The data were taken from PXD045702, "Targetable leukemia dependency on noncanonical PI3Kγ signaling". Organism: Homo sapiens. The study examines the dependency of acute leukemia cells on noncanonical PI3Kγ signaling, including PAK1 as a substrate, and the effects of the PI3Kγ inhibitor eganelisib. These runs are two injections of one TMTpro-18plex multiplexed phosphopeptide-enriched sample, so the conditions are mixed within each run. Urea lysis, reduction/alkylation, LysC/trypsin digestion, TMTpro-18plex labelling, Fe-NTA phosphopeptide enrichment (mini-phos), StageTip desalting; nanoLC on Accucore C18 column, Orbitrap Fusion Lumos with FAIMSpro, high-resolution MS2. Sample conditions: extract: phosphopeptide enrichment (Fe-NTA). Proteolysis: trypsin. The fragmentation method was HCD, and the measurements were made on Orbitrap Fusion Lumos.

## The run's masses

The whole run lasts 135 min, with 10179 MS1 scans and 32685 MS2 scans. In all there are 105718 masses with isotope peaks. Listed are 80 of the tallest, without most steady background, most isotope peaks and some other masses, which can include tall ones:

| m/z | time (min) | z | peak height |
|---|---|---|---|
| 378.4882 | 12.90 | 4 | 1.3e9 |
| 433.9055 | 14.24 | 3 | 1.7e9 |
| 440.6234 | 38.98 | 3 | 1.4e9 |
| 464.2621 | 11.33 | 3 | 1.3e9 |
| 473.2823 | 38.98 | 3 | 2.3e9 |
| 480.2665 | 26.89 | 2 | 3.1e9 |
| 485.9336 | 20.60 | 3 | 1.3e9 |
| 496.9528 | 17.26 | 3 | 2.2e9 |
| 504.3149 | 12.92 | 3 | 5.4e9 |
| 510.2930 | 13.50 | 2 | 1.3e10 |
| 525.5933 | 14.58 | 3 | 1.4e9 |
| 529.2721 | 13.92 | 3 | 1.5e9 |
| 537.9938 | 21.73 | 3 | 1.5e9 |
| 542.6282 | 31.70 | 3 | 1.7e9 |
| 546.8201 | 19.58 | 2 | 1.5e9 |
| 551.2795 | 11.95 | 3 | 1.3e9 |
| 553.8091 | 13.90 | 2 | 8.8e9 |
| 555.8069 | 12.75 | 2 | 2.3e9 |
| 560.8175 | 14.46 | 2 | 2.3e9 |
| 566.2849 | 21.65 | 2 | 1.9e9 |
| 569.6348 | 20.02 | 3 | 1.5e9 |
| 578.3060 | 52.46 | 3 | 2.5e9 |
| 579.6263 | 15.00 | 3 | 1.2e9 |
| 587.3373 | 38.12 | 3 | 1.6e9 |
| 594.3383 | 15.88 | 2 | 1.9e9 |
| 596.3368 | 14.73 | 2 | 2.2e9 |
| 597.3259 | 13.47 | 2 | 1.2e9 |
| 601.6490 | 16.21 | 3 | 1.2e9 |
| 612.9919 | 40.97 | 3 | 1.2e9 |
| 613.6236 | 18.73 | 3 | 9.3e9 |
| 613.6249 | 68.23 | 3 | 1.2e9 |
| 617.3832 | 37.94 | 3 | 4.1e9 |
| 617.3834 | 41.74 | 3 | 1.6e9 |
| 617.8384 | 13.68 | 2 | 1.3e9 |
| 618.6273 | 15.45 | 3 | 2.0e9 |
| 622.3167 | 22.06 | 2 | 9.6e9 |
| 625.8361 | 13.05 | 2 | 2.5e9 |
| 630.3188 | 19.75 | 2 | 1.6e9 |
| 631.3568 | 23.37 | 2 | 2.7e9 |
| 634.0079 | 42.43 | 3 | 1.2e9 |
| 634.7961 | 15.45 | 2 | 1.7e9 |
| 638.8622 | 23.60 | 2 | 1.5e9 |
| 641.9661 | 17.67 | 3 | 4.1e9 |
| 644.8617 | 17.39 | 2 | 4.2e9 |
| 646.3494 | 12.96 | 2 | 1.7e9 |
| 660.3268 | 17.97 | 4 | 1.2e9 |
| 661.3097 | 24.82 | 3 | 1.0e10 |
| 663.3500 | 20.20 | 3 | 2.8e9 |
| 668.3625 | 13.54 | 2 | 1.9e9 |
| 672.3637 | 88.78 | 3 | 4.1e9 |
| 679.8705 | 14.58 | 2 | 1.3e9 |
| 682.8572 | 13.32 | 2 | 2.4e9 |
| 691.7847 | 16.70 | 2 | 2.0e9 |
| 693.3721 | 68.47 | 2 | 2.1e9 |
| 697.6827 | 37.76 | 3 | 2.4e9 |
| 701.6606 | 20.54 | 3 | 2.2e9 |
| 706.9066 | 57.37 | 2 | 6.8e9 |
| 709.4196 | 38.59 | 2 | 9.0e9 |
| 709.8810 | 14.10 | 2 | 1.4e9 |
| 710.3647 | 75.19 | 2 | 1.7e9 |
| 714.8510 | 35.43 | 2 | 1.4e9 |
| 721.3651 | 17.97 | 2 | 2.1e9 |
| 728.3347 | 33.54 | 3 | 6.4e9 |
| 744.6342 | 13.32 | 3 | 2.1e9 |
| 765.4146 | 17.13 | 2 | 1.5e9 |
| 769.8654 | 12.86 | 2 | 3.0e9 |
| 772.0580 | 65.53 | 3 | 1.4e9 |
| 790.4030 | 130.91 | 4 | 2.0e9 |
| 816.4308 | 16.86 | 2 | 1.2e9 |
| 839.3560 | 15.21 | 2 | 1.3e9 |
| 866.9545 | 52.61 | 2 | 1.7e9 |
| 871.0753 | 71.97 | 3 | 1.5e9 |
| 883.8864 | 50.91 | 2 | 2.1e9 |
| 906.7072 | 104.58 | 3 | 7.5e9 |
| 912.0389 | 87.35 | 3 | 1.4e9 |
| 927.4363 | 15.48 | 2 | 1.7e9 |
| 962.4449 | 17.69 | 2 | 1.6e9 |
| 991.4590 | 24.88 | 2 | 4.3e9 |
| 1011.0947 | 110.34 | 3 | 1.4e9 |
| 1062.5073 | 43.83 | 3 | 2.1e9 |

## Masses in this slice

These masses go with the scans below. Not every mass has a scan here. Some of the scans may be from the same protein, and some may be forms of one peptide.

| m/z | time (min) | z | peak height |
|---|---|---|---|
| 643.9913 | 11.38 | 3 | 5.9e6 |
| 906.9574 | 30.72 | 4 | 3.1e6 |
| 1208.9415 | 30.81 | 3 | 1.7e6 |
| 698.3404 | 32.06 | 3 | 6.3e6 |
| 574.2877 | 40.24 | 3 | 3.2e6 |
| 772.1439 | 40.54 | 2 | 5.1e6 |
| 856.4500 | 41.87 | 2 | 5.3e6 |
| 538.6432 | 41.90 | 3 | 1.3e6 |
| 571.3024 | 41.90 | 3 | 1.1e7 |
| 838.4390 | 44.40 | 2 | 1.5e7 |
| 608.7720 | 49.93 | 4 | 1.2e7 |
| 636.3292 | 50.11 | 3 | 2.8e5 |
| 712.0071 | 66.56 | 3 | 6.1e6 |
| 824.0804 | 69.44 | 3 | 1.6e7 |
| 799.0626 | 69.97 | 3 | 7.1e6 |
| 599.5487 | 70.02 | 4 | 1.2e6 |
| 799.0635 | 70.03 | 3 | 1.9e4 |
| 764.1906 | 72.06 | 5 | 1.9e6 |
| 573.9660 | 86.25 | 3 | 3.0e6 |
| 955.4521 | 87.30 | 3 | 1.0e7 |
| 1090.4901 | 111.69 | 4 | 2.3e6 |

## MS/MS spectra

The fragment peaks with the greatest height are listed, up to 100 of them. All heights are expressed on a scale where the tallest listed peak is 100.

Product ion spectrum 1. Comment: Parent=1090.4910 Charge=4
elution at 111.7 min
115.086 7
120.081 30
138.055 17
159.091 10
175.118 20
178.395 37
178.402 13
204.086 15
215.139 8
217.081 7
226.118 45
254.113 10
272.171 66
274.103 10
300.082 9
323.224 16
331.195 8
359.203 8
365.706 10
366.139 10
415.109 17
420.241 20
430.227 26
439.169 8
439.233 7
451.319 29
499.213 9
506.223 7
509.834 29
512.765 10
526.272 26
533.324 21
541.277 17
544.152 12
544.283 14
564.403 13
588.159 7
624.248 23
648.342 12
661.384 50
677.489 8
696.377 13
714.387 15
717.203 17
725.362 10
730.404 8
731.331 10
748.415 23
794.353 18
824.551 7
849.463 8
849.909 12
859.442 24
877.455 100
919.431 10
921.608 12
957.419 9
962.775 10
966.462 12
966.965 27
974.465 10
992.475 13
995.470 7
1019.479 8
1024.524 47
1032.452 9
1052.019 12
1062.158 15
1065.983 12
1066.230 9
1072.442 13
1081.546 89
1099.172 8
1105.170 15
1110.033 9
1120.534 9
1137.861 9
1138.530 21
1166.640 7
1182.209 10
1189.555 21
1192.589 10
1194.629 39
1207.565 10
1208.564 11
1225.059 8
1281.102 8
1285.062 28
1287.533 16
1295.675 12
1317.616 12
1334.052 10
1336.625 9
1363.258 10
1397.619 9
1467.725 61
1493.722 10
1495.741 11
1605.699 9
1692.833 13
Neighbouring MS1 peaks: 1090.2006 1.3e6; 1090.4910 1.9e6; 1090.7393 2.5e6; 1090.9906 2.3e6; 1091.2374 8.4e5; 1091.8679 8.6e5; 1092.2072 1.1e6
Best candidate: (tmtpro)-DLQSEFGITGDPQPSSFSPSSWC(cam)QGASQDYGLGGAS(ph)PR with an M+1 precursor (almost certain, 99%)
Source protein: 182 kDa tankyrase-1-binding protein (TNKS1BP1, Q9C0C2)
Annotated peaks:
120.08 F immonium
159.09 W immonium
175.12 y1
215.14 int IT
217.08 int SE
226.12 int PQ
272.17 y2
274.10 int TGD
420.24 b1
430.23 y9-H3PO4²⁺
439.17 y3
506.22 int PSSFS
526.27 y6-H3PO4
533.32 b2
624.25 y6
661.38 b3
696.38 y8-H3PO4
730.40 b4-H2O
748.42 b4
794.35 y8
849.46 a5
859.44 b5-H2O
877.46 b5
957.42 y9
974.47 y10-H3PO4
1024.52 b6
1072.44 y10
1081.55 b7
1166.64 a8
1189.56 y12-H3PO4
1194.63 b8
1287.53 y12
1295.68 b9
1317.62 y14-H3PO4
1467.73 b11
1605.70 y16-H3PO4
1692.83 b13

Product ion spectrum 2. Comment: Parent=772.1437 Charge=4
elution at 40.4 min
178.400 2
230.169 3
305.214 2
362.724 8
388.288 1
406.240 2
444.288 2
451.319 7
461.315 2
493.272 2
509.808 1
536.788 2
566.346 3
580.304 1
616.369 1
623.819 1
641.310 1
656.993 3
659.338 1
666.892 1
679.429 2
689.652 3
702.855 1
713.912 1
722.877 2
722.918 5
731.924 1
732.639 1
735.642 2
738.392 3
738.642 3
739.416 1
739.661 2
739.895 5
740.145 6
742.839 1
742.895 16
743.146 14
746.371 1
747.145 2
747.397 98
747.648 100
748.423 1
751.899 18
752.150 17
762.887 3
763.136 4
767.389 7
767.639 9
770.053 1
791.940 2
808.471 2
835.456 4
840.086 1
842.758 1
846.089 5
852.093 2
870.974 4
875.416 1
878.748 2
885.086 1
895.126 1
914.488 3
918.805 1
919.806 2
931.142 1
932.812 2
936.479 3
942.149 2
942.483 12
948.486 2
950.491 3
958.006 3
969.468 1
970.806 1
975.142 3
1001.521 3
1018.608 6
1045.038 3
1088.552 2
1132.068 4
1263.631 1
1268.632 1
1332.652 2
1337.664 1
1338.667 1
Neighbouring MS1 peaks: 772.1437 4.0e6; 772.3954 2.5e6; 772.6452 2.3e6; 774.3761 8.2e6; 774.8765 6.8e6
Best candidate: (tmtpro)-RPPS(ph)SSSSSSASSYTGRPIELDK(tmtpro) with an M+1 precursor (highly likely, 95%)
Source protein: Serine/threonine-protein kinase D2 (PRKD2, Q9BZL6)
Annotated peaks:
305.21 cleaved tag
362.72 b4-H3PO4²⁺
406.24 b5-H3PO4²⁺
451.32 y1
461.32 b1
493.27 b7-H3PO4²⁺
509.81 y6²⁺
536.79 b8-H3PO4²⁺
566.35 y2
580.30 b9-H3PO4²⁺
616.37 y8²⁺
623.82 b10-H3PO4²⁺
659.34 b11-H3PO4²⁺
666.89 y9²⁺
679.43 y3
689.65 b17³⁺
702.86 b12-H3PO4²⁺
739.42 y10-H2O²⁺
742.84 b12-H2O²⁺
746.37 b13-H3PO4²⁺
747.40 p-H3PO4⁴⁺
747.65 p-H3PO4⁴⁺ iso1
748.42 y10²⁺
767.39 p-H2O⁴⁺
767.64 p-NH3⁴⁺
791.94 y11²⁺
808.47 y4
835.46 y12²⁺
870.97 y13²⁺
875.42 y22³⁺
878.75 b22³⁺
914.49 y14²⁺
958.01 y15²⁺
1001.52 y16²⁺
1018.61 y6
1045.04 y17²⁺
1088.55 y18²⁺
1132.07 y19²⁺
1263.63 y22-H3PO4²⁺
1268.63 b22-H3PO4²⁺

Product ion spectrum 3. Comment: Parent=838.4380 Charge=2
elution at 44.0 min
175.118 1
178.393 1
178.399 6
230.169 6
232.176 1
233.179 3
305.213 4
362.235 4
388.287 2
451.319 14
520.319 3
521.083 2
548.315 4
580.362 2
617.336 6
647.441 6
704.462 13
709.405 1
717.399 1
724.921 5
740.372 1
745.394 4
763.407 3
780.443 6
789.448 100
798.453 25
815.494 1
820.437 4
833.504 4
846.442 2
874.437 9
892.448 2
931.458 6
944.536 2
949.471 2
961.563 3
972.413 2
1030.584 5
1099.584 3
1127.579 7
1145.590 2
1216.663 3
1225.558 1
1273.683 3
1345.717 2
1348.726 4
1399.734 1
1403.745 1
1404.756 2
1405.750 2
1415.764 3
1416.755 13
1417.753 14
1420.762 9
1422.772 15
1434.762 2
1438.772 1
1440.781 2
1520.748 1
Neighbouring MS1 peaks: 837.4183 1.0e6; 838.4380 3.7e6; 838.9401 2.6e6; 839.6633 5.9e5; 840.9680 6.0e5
Best candidate: (tmtpro)-GWS(ph)QEGPVK(tmtpro) (almost certain, 99%)
Source protein: 182 kDa tankyrase-1-binding protein (TNKS1BP1, Q9C0C2)
Annotated peaks:
305.21 cleaved tag
362.24 b1
451.32 y1
520.32 a2
548.32 b2
617.34 b3-H3PO4
647.44 y3
704.46 y4
745.39 b4-H3PO4
789.45 p-H3PO4²⁺
815.49 y5-H2O
833.50 y5
874.44 b5-H3PO4
931.46 b6-H3PO4
944.54 y6-NH3
961.56 y6
972.41 b5
1030.58 y7-H3PO4
1127.58 b8-H3PO4
1216.66 y8-H3PO4
1225.56 b8

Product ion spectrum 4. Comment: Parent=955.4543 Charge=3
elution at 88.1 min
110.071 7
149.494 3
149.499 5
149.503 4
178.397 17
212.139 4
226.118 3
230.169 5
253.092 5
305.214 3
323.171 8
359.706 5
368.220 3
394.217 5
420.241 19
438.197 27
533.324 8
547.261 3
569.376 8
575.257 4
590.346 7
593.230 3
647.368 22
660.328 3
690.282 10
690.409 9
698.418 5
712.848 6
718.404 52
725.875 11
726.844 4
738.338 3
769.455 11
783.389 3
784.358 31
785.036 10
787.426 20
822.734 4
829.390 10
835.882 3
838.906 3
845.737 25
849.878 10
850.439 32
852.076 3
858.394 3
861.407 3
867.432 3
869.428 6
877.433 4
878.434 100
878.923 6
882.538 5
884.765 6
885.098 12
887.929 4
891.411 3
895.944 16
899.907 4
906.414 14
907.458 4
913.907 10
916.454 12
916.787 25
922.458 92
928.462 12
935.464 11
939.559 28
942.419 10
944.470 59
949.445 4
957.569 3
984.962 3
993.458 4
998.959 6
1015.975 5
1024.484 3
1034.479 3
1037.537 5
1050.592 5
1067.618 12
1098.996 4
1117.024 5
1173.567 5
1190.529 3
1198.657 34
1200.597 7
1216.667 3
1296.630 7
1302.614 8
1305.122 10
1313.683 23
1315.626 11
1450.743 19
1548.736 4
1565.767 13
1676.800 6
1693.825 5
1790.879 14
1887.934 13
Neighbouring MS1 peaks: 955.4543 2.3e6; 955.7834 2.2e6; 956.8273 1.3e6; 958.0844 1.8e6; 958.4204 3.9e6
Best candidate: (tmtpro)-DLGGAC(cam)PPQDHDMQGLAERIS(ph)VL with an M+1 precursor (almost certain, 99%)
Source protein: Serine/threonine-protein kinase D2 (PRKD2, Q9BZL6)
Annotated peaks:
110.07 H immonium
226.12 int PQ
253.09 int DH
305.21 cleaved tag
323.17 int PPQ
420.24 b1
438.20 int PPQD
533.32 b2
569.38 y5-H3PO4
575.26 int PPQDH
590.35 b3
593.23 int PQDHD
647.37 b4
690.28 int PPQDHD
690.41 a5
698.42 y6-H3PO4
718.40 b5
725.88 y13-H3PO4²⁺
726.84 b11²⁺
769.46 y7-H3PO4
783.39 y14-H3PO4²⁺
784.36 b12²⁺
849.88 b13²⁺
850.44 a6
867.43 y7
878.43 b6
882.54 y8-H3PO4
895.94 y16-H3PO4²⁺
913.91 b14²⁺
922.46 p-H3PO4³⁺
939.56 y9-H3PO4
942.42 b15²⁺
944.47 y17-H3PO4²⁺
949.45 p-NH3³⁺
993.46 y17²⁺
998.96 b16²⁺
1024.48 y18-H3PO4²⁺
1034.48 b17²⁺
1037.54 y9
1067.62 y10-H3PO4
1099.00 b18²⁺
1117.02 y21-H3PO4²⁺
1173.57 y22-H3PO4²⁺
1198.66 y11-H3PO4
1200.60 b9
1296.63 y11
1313.68 y12-H3PO4
1315.63 b10
1450.74 y13-H3PO4
1565.77 y14-H3PO4
1693.83 y15-H3PO4
1790.88 y16-H3PO4
1887.93 y17-H3PO4

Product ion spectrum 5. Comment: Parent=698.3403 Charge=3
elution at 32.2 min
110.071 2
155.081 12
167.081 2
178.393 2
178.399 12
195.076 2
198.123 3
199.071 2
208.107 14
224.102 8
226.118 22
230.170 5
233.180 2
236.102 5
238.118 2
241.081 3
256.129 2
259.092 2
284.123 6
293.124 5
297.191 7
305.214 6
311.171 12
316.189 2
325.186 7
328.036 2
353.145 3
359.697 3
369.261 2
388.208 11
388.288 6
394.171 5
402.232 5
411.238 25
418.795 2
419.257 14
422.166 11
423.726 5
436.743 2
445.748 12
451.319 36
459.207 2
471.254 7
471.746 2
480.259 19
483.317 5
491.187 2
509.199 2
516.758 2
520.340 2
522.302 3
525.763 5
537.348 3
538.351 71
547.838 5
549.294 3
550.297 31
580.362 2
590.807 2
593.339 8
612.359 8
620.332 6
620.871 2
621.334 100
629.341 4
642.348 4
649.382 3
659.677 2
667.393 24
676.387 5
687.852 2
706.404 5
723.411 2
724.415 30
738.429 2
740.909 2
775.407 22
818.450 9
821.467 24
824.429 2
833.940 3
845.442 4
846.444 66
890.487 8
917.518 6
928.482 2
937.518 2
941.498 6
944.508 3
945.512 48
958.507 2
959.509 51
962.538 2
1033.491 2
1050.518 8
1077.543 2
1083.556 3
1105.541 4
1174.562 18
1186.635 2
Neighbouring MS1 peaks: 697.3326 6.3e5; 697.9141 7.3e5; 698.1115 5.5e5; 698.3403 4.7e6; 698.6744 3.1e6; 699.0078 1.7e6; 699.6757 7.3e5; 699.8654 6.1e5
Best candidate: (tmtpro)-NMAPGAVC(cam)S(ph)PGESK(tmtpro) (almost certain, 99%)
Source protein: 182 kDa tankyrase-1-binding protein (TNKS1BP1, Q9C0C2)
Annotated peaks:
155.08 int PG
226.12 int APG
284.12 int PGE
305.21 cleaved tag
325.19 int PGAV
328.04 int C(cam)S(ph)
402.23 y5-H2O²⁺
411.24 y5²⁺
419.26 b1
445.75 y6-H3PO4²⁺
451.32 y1
520.34 y2-H2O
522.30 a2
525.76 y7-H3PO4²⁺
538.35 y2
550.30 b2
593.34 a3
621.33 b3
649.38 y3-H2O
667.39 y3
687.85 y11-H3PO4²⁺
706.40 y4-H2O
724.42 y4
775.41 b5
818.45 a6
821.47 y5
846.44 b6
890.49 y6-H3PO4
917.52 a7
928.48 b7-NH3
945.51 b7
1050.52 y7-H3PO4
1077.54 a8
1105.54 b8
1174.56 b9-H3PO4

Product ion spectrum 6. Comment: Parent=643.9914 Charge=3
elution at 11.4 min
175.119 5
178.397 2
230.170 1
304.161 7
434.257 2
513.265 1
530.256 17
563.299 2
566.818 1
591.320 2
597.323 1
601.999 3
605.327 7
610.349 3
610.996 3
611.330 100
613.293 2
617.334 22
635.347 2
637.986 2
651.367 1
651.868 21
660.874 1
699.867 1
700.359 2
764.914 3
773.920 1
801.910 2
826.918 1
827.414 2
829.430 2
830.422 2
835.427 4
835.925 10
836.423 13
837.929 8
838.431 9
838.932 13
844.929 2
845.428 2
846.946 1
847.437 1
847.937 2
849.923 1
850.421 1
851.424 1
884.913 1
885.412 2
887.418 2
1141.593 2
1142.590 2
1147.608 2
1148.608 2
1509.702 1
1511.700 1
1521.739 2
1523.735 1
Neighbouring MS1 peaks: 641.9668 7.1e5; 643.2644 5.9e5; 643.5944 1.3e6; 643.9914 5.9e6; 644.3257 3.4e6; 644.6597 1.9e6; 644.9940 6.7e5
Best candidate: (tmtpro)-EEHSK(tmtpro)T(ph)PEER (almost certain, 98%)
Source protein: 182 kDa tankyrase-1-binding protein (TNKS1BP1, Q9C0C2)
Annotated peaks:
175.12 y1
304.16 y2
434.26 b1
530.26 y4
563.30 b2
566.82 y7-H3PO4²⁺
610.35 b5²⁺
611.33 p-H3PO4³⁺
613.29 y5-H3PO4
635.35 y8-H3PO4²⁺
637.99 p-H2O³⁺
651.87 b6-H3PO4²⁺
699.87 y9-H3PO4²⁺
700.36 b3
764.91 b8-H3PO4²⁺
829.43 b9-H3PO4²⁺

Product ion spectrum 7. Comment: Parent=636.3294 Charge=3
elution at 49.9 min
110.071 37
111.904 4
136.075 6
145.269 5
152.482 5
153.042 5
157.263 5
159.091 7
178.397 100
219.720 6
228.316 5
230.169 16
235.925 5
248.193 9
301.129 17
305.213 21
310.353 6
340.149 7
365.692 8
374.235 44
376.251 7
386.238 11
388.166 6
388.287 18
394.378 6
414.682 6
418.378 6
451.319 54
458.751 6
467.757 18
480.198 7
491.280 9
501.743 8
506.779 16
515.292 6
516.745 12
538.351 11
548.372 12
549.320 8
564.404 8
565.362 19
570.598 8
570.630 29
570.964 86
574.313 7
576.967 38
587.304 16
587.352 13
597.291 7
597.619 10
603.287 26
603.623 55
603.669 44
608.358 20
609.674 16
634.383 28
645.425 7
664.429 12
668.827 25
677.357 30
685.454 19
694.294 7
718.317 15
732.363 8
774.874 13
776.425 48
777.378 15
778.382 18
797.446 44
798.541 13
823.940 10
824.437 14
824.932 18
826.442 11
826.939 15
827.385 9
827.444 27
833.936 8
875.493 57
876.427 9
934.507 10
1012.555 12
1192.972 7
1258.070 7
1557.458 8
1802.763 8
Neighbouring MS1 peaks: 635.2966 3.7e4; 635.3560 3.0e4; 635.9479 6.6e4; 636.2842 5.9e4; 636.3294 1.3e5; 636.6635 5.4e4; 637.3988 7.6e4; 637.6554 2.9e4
Best candidate: (tmtpro)-EGWVVHYS(ph)NK(tmtpro) (almost certain, 99%)
Source protein: Serine/threonine-protein kinase D2 (PRKD2, Q9BZL6)
Annotated peaks:
110.07 H immonium
136.08 Y immonium
159.09 W immonium
305.21 cleaved tag
451.32 y1
467.76 y5-H3PO4²⁺
491.28 b2
506.78 b6²⁺
516.75 y5²⁺
565.36 y2
603.67 p-H3PO4³⁺
634.38 y3-H3PO4
677.36 b3
732.36 y3
776.43 b4
797.45 y4-H3PO4
875.49 b5
934.51 y5-H3PO4
1012.56 b6

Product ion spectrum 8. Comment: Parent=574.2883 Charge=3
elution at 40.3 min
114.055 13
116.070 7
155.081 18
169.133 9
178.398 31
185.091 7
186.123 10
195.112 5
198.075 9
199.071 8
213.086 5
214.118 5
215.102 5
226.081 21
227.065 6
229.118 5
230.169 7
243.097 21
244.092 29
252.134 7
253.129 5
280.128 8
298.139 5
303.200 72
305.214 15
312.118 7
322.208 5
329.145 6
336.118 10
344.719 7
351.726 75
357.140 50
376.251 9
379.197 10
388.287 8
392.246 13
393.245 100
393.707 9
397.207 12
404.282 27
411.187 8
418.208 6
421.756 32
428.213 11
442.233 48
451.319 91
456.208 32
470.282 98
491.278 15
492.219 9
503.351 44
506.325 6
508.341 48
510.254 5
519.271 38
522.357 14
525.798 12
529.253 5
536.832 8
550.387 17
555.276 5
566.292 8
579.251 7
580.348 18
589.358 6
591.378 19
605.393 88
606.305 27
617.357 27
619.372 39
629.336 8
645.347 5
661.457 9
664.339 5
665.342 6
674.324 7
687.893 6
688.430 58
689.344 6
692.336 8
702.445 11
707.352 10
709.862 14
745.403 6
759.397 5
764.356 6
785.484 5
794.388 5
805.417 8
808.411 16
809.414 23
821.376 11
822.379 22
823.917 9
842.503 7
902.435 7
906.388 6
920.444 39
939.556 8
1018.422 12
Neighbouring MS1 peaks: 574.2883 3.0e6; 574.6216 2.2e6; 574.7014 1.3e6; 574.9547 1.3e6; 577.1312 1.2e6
Best candidate: (ac)-AENVVEPGPPS(ph)AK(tmtpro) (almost certain, 99%)
Source protein: Histone acetyltransferase p300 (EP300, Q09472)
Annotated peaks:
114.06 b1
215.10 a2
243.10 b2
252.13 int PGP
305.21 cleaved tag
329.15 a3
344.72 y4-H3PO4²⁺
357.14 b3
393.25 y5-H3PO4²⁺
393.71 y4²⁺
421.76 y6-H3PO4²⁺
428.21 a4
442.23 y5²⁺
451.32 y1
456.21 b4
470.28 y7-H3PO4²⁺
519.27 y7²⁺
522.36 y2
555.28 b5
591.38 y3-H3PO4
688.43 y4-H3PO4
785.48 y5-H3PO4
842.50 y6-H3PO4
939.56 y7-H3PO4

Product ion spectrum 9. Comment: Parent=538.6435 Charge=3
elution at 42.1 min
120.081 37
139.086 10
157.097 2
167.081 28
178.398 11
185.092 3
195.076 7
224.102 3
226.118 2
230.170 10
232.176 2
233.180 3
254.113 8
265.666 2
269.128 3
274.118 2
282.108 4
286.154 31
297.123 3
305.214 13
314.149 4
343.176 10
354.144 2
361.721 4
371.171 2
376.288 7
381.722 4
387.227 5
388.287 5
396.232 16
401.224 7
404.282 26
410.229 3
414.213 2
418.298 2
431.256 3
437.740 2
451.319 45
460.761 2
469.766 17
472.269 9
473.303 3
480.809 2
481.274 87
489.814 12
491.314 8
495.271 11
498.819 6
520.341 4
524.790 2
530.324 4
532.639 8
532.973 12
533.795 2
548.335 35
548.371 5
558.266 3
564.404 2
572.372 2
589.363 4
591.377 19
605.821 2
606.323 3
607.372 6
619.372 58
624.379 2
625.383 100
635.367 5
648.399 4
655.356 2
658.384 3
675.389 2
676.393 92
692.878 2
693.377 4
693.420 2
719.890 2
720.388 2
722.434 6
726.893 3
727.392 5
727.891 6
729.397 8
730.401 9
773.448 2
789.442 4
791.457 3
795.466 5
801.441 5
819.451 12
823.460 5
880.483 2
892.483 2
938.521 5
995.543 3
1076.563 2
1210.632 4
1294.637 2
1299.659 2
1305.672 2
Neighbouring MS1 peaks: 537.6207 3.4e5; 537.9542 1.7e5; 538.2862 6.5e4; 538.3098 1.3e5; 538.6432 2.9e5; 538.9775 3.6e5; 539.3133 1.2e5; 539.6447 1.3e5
Best candidate: (tmtpro)-VSGAGFS(-h2o)PSSK(tmtpro) (highly likely, 90%)
Source protein: 182 kDa tankyrase-1-binding protein (TNKS1BP1, Q9C0C2)
Annotated peaks:
120.08 F immonium
139.09 int S(-h2o)P-CO
157.10 int PS-CO
167.08 int S(-h2o)P
185.09 int PS
254.11 int S(-h2o)PS
274.12 int GFS(-h2o)
305.21 cleaved tag
314.15 int FS(-h2o)P
361.72 y4²⁺
371.17 int GFS(-h2o)P
376.29 a1
387.23 y5-H2O²⁺
396.23 y5²⁺
404.28 b1
451.32 y1
460.76 y6-H2O²⁺
469.77 y6²⁺
473.30 b2-H2O
491.31 b2
520.34 a3
524.79 y8-H2O²⁺
530.32 b3-H2O
532.64 p-H2O³⁺
532.97 p-H2O³⁺ iso1
533.80 y8²⁺
548.34 b3
591.38 a4
605.82 y10²⁺
606.32 y10²⁺ iso1
607.37 y3-H2O
619.37 b4
625.38 y3
648.40 a5
658.38 b5-H2O
676.39 b5
722.43 y4
773.45 y5-H2O
791.46 y5
795.47 a6
823.46 b6
892.48 b7
938.52 y6
995.54 y7
1076.56 b9
1210.63 y10

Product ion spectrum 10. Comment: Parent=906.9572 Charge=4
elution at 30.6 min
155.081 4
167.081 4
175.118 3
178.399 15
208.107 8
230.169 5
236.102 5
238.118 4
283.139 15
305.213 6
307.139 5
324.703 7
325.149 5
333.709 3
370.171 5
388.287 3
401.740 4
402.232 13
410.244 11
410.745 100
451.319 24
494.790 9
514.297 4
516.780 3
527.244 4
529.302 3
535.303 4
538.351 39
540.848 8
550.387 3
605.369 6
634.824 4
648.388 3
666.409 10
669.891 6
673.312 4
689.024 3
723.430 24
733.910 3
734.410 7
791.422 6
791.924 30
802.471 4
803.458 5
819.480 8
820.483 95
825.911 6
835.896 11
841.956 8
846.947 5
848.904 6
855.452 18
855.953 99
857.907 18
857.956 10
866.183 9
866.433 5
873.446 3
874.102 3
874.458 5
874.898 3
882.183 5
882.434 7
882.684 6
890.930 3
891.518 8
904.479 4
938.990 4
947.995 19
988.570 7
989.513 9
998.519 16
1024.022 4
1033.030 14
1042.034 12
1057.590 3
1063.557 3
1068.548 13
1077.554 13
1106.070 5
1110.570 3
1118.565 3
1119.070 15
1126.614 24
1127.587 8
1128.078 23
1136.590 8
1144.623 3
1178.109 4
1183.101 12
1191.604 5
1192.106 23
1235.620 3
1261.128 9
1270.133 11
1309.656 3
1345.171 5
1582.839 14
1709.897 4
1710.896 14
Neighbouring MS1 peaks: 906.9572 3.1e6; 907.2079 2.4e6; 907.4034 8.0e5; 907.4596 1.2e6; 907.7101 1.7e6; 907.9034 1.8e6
Best candidate: (tmtpro)-TEIK(tmtpro)EEEDQPSTSATQSS(ph)PAPGQSK(tmtpro) (almost certain, 98%)
Source protein: Histone acetyltransferase p300 (EP300, Q09472)
Annotated peaks:
155.08 int PG
283.14 int PGQ
305.21 cleaved tag
324.70 y3-H2O²⁺
333.71 y3²⁺
370.17 int PGQS
401.74 y5-H2O²⁺
402.23 y5-NH3²⁺
410.75 y5²⁺
451.32 y1
494.79 y7²⁺
529.30 y8-H3PO4²⁺
535.30 b2
538.35 y2
540.85 b4²⁺
605.37 b5²⁺
648.39 b3
666.41 y3
669.89 b6²⁺
723.43 y4
734.41 b7²⁺
791.92 b8²⁺
802.47 y5-H2O
803.46 y5-NH3
820.48 y5
846.95 b9-H2O²⁺
855.95 b9²⁺
891.52 y6
904.48 b10²⁺
938.99 b11-H2O²⁺
948.00 b11²⁺
988.57 y7
989.51 b12-H2O²⁺
998.52 b12²⁺
1033.03 b13-H2O²⁺
1042.03 b13²⁺
1057.59 y8-H3PO4
1068.55 b14-H2O²⁺
1077.55 b14²⁺
1119.07 b15-H2O²⁺
1128.08 b15²⁺
1144.62 y9-H3PO4
1183.10 b16-H2O²⁺
1192.11 b16²⁺
1235.62 b17²⁺
1270.13 b18-H3PO4²⁺
1582.84 b8
1710.90 b9

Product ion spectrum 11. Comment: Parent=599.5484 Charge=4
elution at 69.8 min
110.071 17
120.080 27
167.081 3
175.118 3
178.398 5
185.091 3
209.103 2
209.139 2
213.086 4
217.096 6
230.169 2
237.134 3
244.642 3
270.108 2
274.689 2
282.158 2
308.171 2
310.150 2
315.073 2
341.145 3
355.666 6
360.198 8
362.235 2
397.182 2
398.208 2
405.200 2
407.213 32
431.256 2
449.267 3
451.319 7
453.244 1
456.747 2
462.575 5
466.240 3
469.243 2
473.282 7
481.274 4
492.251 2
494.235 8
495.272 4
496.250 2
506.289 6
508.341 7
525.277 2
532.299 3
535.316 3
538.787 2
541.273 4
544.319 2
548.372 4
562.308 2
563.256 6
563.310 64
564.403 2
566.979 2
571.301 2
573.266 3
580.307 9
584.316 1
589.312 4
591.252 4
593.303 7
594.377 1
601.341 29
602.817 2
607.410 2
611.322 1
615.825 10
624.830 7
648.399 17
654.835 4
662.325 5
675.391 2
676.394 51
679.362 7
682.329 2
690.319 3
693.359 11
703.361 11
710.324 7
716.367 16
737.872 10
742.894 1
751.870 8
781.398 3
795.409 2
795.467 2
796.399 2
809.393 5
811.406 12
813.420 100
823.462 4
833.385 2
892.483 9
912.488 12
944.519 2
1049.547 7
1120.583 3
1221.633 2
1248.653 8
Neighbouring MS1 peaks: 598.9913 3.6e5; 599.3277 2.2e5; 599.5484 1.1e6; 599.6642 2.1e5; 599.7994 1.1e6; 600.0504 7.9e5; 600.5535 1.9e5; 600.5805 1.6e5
Best candidate: (tmtpro)-GSGGLFS(ph)PSTAHVPDGALGQR (almost certain, 99%)
Source protein: 182 kDa tankyrase-1-binding protein (TNKS1BP1, Q9C0C2)
Annotated peaks:
110.07 H immonium
120.08 F immonium
167.08 int PS-H2O
175.12 y1
185.09 int PS
209.10 int AH
209.14 int HV-CO
213.09 int PD
237.13 int HV
270.11 int PDG
308.17 int AHV
310.15 int TAH
315.07 int FS(ph)
341.15 int PDGA
360.20 y3
362.24 b1
397.18 int STAH
398.21 y8-H2O²⁺
407.21 y8²⁺
431.26 b2-H2O
449.27 b2
456.75 y9²⁺
469.24 y14³⁺
473.28 y4
494.24 int PSTAH
506.29 b3
525.28 y10²⁺
535.32 a4
544.32 y5
563.31 b4
584.32 y6-NH3
593.30 int PSTAHV
601.34 y6
611.32 y12²⁺
648.40 a5
654.84 y13²⁺
676.39 b5
693.36 b12-H3PO4²⁺
703.36 y14²⁺
716.37 y7
737.87 y15-H3PO4²⁺
742.89 b13-H3PO4²⁺
795.41 y8-H2O
795.47 a6
796.40 y8-NH3
811.41 y16-H3PO4²⁺
813.42 y8
823.46 b6
892.48 b7-H3PO4
912.49 y9
1049.55 y10
1120.58 y11
1221.63 y12
1248.65 b11-H3PO4

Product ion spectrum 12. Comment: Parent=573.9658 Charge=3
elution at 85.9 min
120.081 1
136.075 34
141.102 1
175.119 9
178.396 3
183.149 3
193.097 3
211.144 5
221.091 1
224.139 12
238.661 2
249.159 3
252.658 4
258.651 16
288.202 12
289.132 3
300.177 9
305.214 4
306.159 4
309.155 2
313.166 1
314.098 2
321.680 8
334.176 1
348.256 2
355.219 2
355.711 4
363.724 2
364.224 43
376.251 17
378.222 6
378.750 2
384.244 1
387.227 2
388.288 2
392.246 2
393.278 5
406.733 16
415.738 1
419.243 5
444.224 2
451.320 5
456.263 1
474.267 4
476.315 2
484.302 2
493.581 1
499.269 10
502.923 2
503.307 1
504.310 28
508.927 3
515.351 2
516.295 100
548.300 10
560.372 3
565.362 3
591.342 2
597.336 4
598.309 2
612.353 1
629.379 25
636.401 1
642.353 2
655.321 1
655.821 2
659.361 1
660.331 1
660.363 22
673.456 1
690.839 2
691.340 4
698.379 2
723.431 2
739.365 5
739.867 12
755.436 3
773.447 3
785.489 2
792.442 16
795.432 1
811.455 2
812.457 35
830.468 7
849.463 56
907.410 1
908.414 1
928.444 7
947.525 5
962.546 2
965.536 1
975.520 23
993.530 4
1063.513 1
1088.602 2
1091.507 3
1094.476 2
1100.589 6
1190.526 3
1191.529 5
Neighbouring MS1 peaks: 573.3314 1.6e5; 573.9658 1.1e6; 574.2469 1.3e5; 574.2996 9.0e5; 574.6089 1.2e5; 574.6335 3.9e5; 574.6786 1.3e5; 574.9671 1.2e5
Best candidate: (tmtpro)-AQSS(ph)LGYIPLMR (highly likely, 95%)
Source protein: Serine/threonine-protein kinase D2 (PRKD2, Q9BZL6)
Annotated peaks:
136.08 Y immonium
175.12 y1
183.15 int IP-CO
193.10 int GY-CO
211.14 int IP
221.09 int GY
258.65 y4²⁺
289.13 y2-NH3
305.21 cleaved tag
306.16 y2
334.18 int LGY
348.26 a1
376.25 b1
419.24 y3
476.32 a2
499.27 y4-NH3
504.31 b2
516.30 y4
591.34 b3
612.35 y5-NH3
629.38 y5
660.36 b4-H3PO4
773.45 b5-H3PO4
792.44 y6
830.47 b6-H3PO4
849.46 y7
928.44 b6
962.55 y8
993.53 b7-H3PO4
1063.51 a7
1091.51 b7

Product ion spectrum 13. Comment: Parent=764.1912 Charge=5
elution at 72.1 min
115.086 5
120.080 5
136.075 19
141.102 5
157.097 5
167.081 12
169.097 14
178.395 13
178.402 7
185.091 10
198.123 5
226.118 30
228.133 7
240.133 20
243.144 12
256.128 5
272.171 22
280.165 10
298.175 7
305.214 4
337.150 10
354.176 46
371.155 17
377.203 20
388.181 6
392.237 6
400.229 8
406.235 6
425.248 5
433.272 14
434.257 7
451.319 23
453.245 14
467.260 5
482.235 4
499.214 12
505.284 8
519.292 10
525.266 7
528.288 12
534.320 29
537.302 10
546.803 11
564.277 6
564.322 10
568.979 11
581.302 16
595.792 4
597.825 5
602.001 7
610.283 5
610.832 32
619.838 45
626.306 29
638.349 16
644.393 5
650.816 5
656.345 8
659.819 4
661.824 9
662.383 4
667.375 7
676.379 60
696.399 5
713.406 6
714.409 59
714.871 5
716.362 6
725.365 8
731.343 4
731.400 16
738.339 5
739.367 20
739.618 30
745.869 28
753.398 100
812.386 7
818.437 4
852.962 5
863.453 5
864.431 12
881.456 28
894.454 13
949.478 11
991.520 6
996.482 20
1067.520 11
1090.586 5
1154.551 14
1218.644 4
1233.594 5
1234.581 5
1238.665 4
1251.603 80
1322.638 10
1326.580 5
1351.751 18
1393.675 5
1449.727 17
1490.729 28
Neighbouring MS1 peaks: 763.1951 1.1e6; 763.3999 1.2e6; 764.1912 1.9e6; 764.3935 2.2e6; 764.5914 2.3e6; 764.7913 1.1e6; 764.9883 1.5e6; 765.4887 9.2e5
Best candidate: (tmtpro)-QTPT(ph)PPTTQLPQQVQPSLPAAPSADQPQQQPR (highly likely, 95%) / (tmtpro)-QT(ph)PTPPTTQLPQQVQPSLPAAPSADQPQQQPR (less likely, 5%)
Source protein: Histone acetyltransferase p300 (EP300, Q09472)
Annotated peaks, taking the likeliest candidate:
141.10 int PA-CO
157.10 int PS-CO
167.08 int PS-H2O
169.10 int PA
185.09 int PS
198.12 int PQ-CO
226.12 int PQ
228.13 int QV
240.13 int PAA
256.13 int APS
272.17 y2
280.17 int PSL-H2O
298.18 int PSL
305.21 cleaved tag
354.18 int PQQ
371.16 int PSAD
377.20 y6²⁺
400.23 y3
433.27 b1
453.25 int PQQV
467.26 int QLPQ
482.24 int QPQQ
499.21 int PSADQ
525.27 int PPTTQ
528.29 y4
534.32 b2
537.30 int PSLPAA
581.30 int PQQVQ
626.31 y11²⁺
638.35 int PPTTQL
656.35 y5
661.82 y12²⁺
714.41 b4-H3PO4
745.87 y14²⁺
753.40 y6
812.39 b4
864.43 y7-NH3
881.46 y7
894.45 y17²⁺
949.48 y18-H2O²⁺
996.48 y8
1067.52 y9
1154.55 y10
1233.59 y11-H2O
1234.58 y11-NH3
1238.67 b9-H3PO4
1251.60 y11
1322.64 y12
1351.75 b10-H3PO4
1393.68 y13
1449.73 b10
1490.73 y14

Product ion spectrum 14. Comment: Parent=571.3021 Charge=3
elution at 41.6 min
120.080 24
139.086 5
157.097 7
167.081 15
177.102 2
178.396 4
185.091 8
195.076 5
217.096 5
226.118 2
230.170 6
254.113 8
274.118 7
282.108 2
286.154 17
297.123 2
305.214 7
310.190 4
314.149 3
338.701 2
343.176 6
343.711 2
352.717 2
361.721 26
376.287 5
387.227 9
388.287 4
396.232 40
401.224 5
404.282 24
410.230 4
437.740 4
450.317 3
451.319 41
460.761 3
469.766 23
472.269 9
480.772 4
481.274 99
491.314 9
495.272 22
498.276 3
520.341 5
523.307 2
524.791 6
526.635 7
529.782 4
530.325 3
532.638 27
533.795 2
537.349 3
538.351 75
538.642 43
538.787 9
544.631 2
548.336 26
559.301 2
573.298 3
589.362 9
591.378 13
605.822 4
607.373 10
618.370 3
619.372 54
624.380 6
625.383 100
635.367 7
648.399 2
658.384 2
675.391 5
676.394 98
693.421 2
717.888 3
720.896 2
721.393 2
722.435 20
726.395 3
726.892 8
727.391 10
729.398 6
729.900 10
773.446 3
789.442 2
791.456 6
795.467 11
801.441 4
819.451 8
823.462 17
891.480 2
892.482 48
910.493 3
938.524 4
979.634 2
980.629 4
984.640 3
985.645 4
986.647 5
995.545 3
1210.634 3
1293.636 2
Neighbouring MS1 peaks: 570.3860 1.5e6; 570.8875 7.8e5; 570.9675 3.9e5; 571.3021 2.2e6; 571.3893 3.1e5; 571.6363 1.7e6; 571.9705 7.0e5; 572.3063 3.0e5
Against scan 9, the neutral mass is about 97.98 Da heavier. The peaks in common include that scan's b3, b4, b5, b6, y1, y3, y4 and y4²⁺.
Best candidate: (tmtpro)-VSGAGFS(ph)PSSK(tmtpro) (almost certain, 99%)
Source protein: 182 kDa tankyrase-1-binding protein (TNKS1BP1, Q9C0C2)
Annotated peaks:
120.08 F immonium
157.10 int PS-CO
167.08 int PS-H2O
185.09 int PS
305.21 cleaved tag
352.72 y4-H2O²⁺
361.72 y4²⁺
376.29 a1
396.23 y5-H3PO4²⁺
404.28 b1
451.32 y1
469.77 y6-H3PO4²⁺
491.31 b2
498.28 y7-H3PO4²⁺
520.34 a3
530.33 b3-H2O
533.80 y8-H3PO4²⁺
538.35 y2
538.64 p-H3PO4³⁺
548.34 b3
591.38 a4
605.82 y10-H3PO4²⁺
607.37 y3-H2O
619.37 b4
625.38 y3
648.40 a5
658.38 b5-H2O
676.39 b5
722.44 y4
791.46 y5-H3PO4
795.47 a6
823.46 b6
892.48 b7-H3PO4
938.52 y6-H3PO4
995.55 y7-H3PO4
1210.63 y10-H3PO4

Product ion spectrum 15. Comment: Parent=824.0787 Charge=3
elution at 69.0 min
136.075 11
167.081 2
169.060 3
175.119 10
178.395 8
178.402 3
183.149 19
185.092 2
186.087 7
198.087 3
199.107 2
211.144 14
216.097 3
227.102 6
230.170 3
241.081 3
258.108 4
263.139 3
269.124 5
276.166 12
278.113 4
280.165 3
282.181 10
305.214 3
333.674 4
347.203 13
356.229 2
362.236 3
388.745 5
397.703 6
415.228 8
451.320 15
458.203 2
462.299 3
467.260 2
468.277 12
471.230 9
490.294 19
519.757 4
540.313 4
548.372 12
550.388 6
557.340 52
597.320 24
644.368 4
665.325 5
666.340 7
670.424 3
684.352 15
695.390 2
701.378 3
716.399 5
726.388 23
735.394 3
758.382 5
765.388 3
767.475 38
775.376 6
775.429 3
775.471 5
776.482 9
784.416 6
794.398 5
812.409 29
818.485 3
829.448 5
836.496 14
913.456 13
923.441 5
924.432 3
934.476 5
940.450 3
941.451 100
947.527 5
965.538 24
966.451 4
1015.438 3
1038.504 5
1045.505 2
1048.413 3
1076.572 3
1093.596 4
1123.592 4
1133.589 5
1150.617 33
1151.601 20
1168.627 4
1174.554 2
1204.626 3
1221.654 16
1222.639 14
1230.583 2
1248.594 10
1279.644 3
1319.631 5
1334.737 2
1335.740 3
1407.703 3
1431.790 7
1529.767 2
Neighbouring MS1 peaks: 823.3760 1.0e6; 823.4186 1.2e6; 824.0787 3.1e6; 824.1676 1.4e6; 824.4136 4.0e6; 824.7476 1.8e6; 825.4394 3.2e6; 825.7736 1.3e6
Best candidate: (tmtpro)-YESQEPLAGQES(ph)PLPLATR (almost certain, 99%)
Source protein: 182 kDa tankyrase-1-binding protein (TNKS1BP1, Q9C0C2)
Annotated peaks:
136.08 Y immonium
175.12 y1
183.15 int PL-CO
186.09 int GQ
198.09 int SQ-H2O
199.11 int EP-CO
211.14 int PL
216.10 int SQ
227.10 int EP
258.11 int QE
276.17 y2
282.18 int PLA
305.21 cleaved tag
347.20 y3
467.26 int PLAGQ
468.28 b1
540.31 y5-NH3
557.34 y5
597.32 b2
666.34 b3-H2O
670.42 y6
684.35 b3
716.40 y14-H3PO4²⁺
765.39 y14²⁺
767.48 y7
784.42 a4
794.40 b4-H2O
812.41 b4
836.50 y8-H3PO4
913.46 a5
923.44 b5-H2O
924.43 b5-NH3
934.48 y8
941.45 b5
965.54 y9-H3PO4
1038.50 b6
1045.51 y9-H2O
1093.60 y10-H3PO4
1150.62 y11-H3PO4
1174.55 y10-NH3
1221.65 y12-H3PO4
1230.58 y11-H2O
1248.59 y11
1279.64 b9
1319.63 y12
1334.74 y13-H3PO4
1335.74 y13-H3PO4 iso1
1407.70 b10
1431.79 y14-H3PO4
1529.77 y14

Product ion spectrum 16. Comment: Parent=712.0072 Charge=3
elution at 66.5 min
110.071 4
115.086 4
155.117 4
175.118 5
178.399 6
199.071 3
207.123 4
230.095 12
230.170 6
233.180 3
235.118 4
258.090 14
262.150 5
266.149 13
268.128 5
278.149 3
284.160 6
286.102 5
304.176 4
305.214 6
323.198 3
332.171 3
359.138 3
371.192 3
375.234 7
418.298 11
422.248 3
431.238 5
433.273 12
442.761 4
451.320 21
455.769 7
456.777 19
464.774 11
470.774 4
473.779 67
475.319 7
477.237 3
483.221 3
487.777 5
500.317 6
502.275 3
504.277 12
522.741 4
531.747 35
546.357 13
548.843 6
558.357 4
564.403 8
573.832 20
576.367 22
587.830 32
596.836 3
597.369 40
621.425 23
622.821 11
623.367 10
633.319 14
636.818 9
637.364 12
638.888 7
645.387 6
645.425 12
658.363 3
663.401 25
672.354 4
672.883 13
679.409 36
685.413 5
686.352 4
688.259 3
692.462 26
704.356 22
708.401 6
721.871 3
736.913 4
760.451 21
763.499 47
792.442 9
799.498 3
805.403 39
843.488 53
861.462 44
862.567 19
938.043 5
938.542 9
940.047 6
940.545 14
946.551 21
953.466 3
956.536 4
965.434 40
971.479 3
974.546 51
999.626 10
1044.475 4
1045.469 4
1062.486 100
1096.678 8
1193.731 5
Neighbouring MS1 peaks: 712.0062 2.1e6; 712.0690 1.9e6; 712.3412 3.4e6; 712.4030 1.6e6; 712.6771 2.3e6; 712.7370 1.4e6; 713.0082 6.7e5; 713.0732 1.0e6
Best candidate: (tmtpro)-LGTSES(ph)LPC(cam)TAEELSR (almost certain, 99%)
Source protein: Serine/threonine-protein kinase D2 (PRKD2, Q9BZL6)
Annotated peaks:
175.12 y1
262.15 y2
305.21 cleaved tag
359.14 int PC(cam)T
375.23 y3
418.30 b1
475.32 b2
483.22 y8²⁺
504.28 y4
522.74 y9-H2O²⁺
531.75 y9²⁺
558.36 b3-H2O
576.37 b3
633.32 y5
645.39 b4-H2O
663.40 b4
686.35 y6-H2O
688.26 int PC(cam)TAEE
704.36 y6
792.44 b5
805.40 y7
861.46 b6-H3PO4
965.43 y8
974.55 b7-H3PO4
1044.48 y9-H2O
1045.47 y9-NH3
1062.49 y9

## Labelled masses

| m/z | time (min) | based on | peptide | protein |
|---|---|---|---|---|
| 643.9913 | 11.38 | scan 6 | (tmtpro)-EEHSK(tmtpro)T(ph)PEER | TNKS1BP1 |
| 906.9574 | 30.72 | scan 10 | (tmtpro)-TEIK(tmtpro)EEEDQPSTSATQSS(ph)PAPGQSK(tmtpro) | EP300 |
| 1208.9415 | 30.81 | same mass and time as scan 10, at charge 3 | (tmtpro)-TEIK(tmtpro)EEEDQPSTSATQSS(ph)PAPGQSK(tmtpro) | EP300 |
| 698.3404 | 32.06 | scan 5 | (tmtpro)-NMAPGAVC(cam)S(ph)PGESK(tmtpro) | TNKS1BP1 |
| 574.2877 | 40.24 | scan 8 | (ac)-AENVVEPGPPS(ph)AK(tmtpro) | EP300 |
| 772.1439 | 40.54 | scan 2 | (tmtpro)-RPPS(ph)SSSSSSASSYTGRPIELDK(tmtpro) with an M+1 precursor | PRKD2 |
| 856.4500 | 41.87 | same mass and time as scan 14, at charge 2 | (tmtpro)-VSGAGFS(ph)PSSK(tmtpro) | TNKS1BP1 |
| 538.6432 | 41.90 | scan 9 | (tmtpro)-VSGAGFS(-h2o)PSSK(tmtpro) | TNKS1BP1 |
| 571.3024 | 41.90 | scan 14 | (tmtpro)-VSGAGFS(ph)PSSK(tmtpro) | TNKS1BP1 |
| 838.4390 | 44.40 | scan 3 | (tmtpro)-GWS(ph)QEGPVK(tmtpro) | TNKS1BP1 |
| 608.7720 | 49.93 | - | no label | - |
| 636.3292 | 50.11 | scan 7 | (tmtpro)-EGWVVHYS(ph)NK(tmtpro) | PRKD2 |
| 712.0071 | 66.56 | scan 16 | (tmtpro)-LGTSES(ph)LPC(cam)TAEELSR | PRKD2 |
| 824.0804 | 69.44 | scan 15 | (tmtpro)-YESQEPLAGQES(ph)PLPLATR | TNKS1BP1 |
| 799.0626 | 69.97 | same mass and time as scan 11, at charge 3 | (tmtpro)-GSGGLFS(ph)PSTAHVPDGALGQR | TNKS1BP1 |
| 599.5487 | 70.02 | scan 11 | (tmtpro)-GSGGLFS(ph)PSTAHVPDGALGQR | TNKS1BP1 |
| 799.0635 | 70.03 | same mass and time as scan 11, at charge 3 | (tmtpro)-GSGGLFS(ph)PSTAHVPDGALGQR | TNKS1BP1 |
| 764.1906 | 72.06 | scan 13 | (tmtpro)-QTPT(ph)PPTTQLPQQVQPSLPAAPSADQPQQQPR (site uncertain) | EP300 |
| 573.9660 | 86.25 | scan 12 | (tmtpro)-AQSS(ph)LGYIPLMR | PRKD2 |
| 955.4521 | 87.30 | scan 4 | (tmtpro)-DLGGAC(cam)PPQDHDMQGLAERIS(ph)VL with an M+1 precursor | PRKD2 |
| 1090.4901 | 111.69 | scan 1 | (tmtpro)-DLQSEFGITGDPQPSSFSPSSWC(cam)QGASQDYGLGGAS(ph)PR with an M+1 precursor | TNKS1BP1 |

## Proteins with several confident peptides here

- Scans 1, 3, 5, 6, 9, 11, 14 and 15: 7 peptides of 182 kDa tankyrase-1-binding protein (TNKS1BP1, Q9C0C2). These scans cover residues 219-227, 234-243, 590-608, 727-764, 1023-1043, 1132-1142 and 1289-1302 of its 1729 residues.
- Scans 2, 4, 7, 12 and 16: 5 peptides of Serine/threonine-protein kinase D2 (PRKD2, Q9BZL6). These scans cover residues 209-224, 233-255, 372-383, 401-410 and 856-878 of its 878 residues.
- Scans 8, 10 and 13: 3 peptides of Histone acetyltransferase p300 (EP300, Q09472). These scans cover residues 2-14, 884-915 and 1021-1045 of its 2414 residues.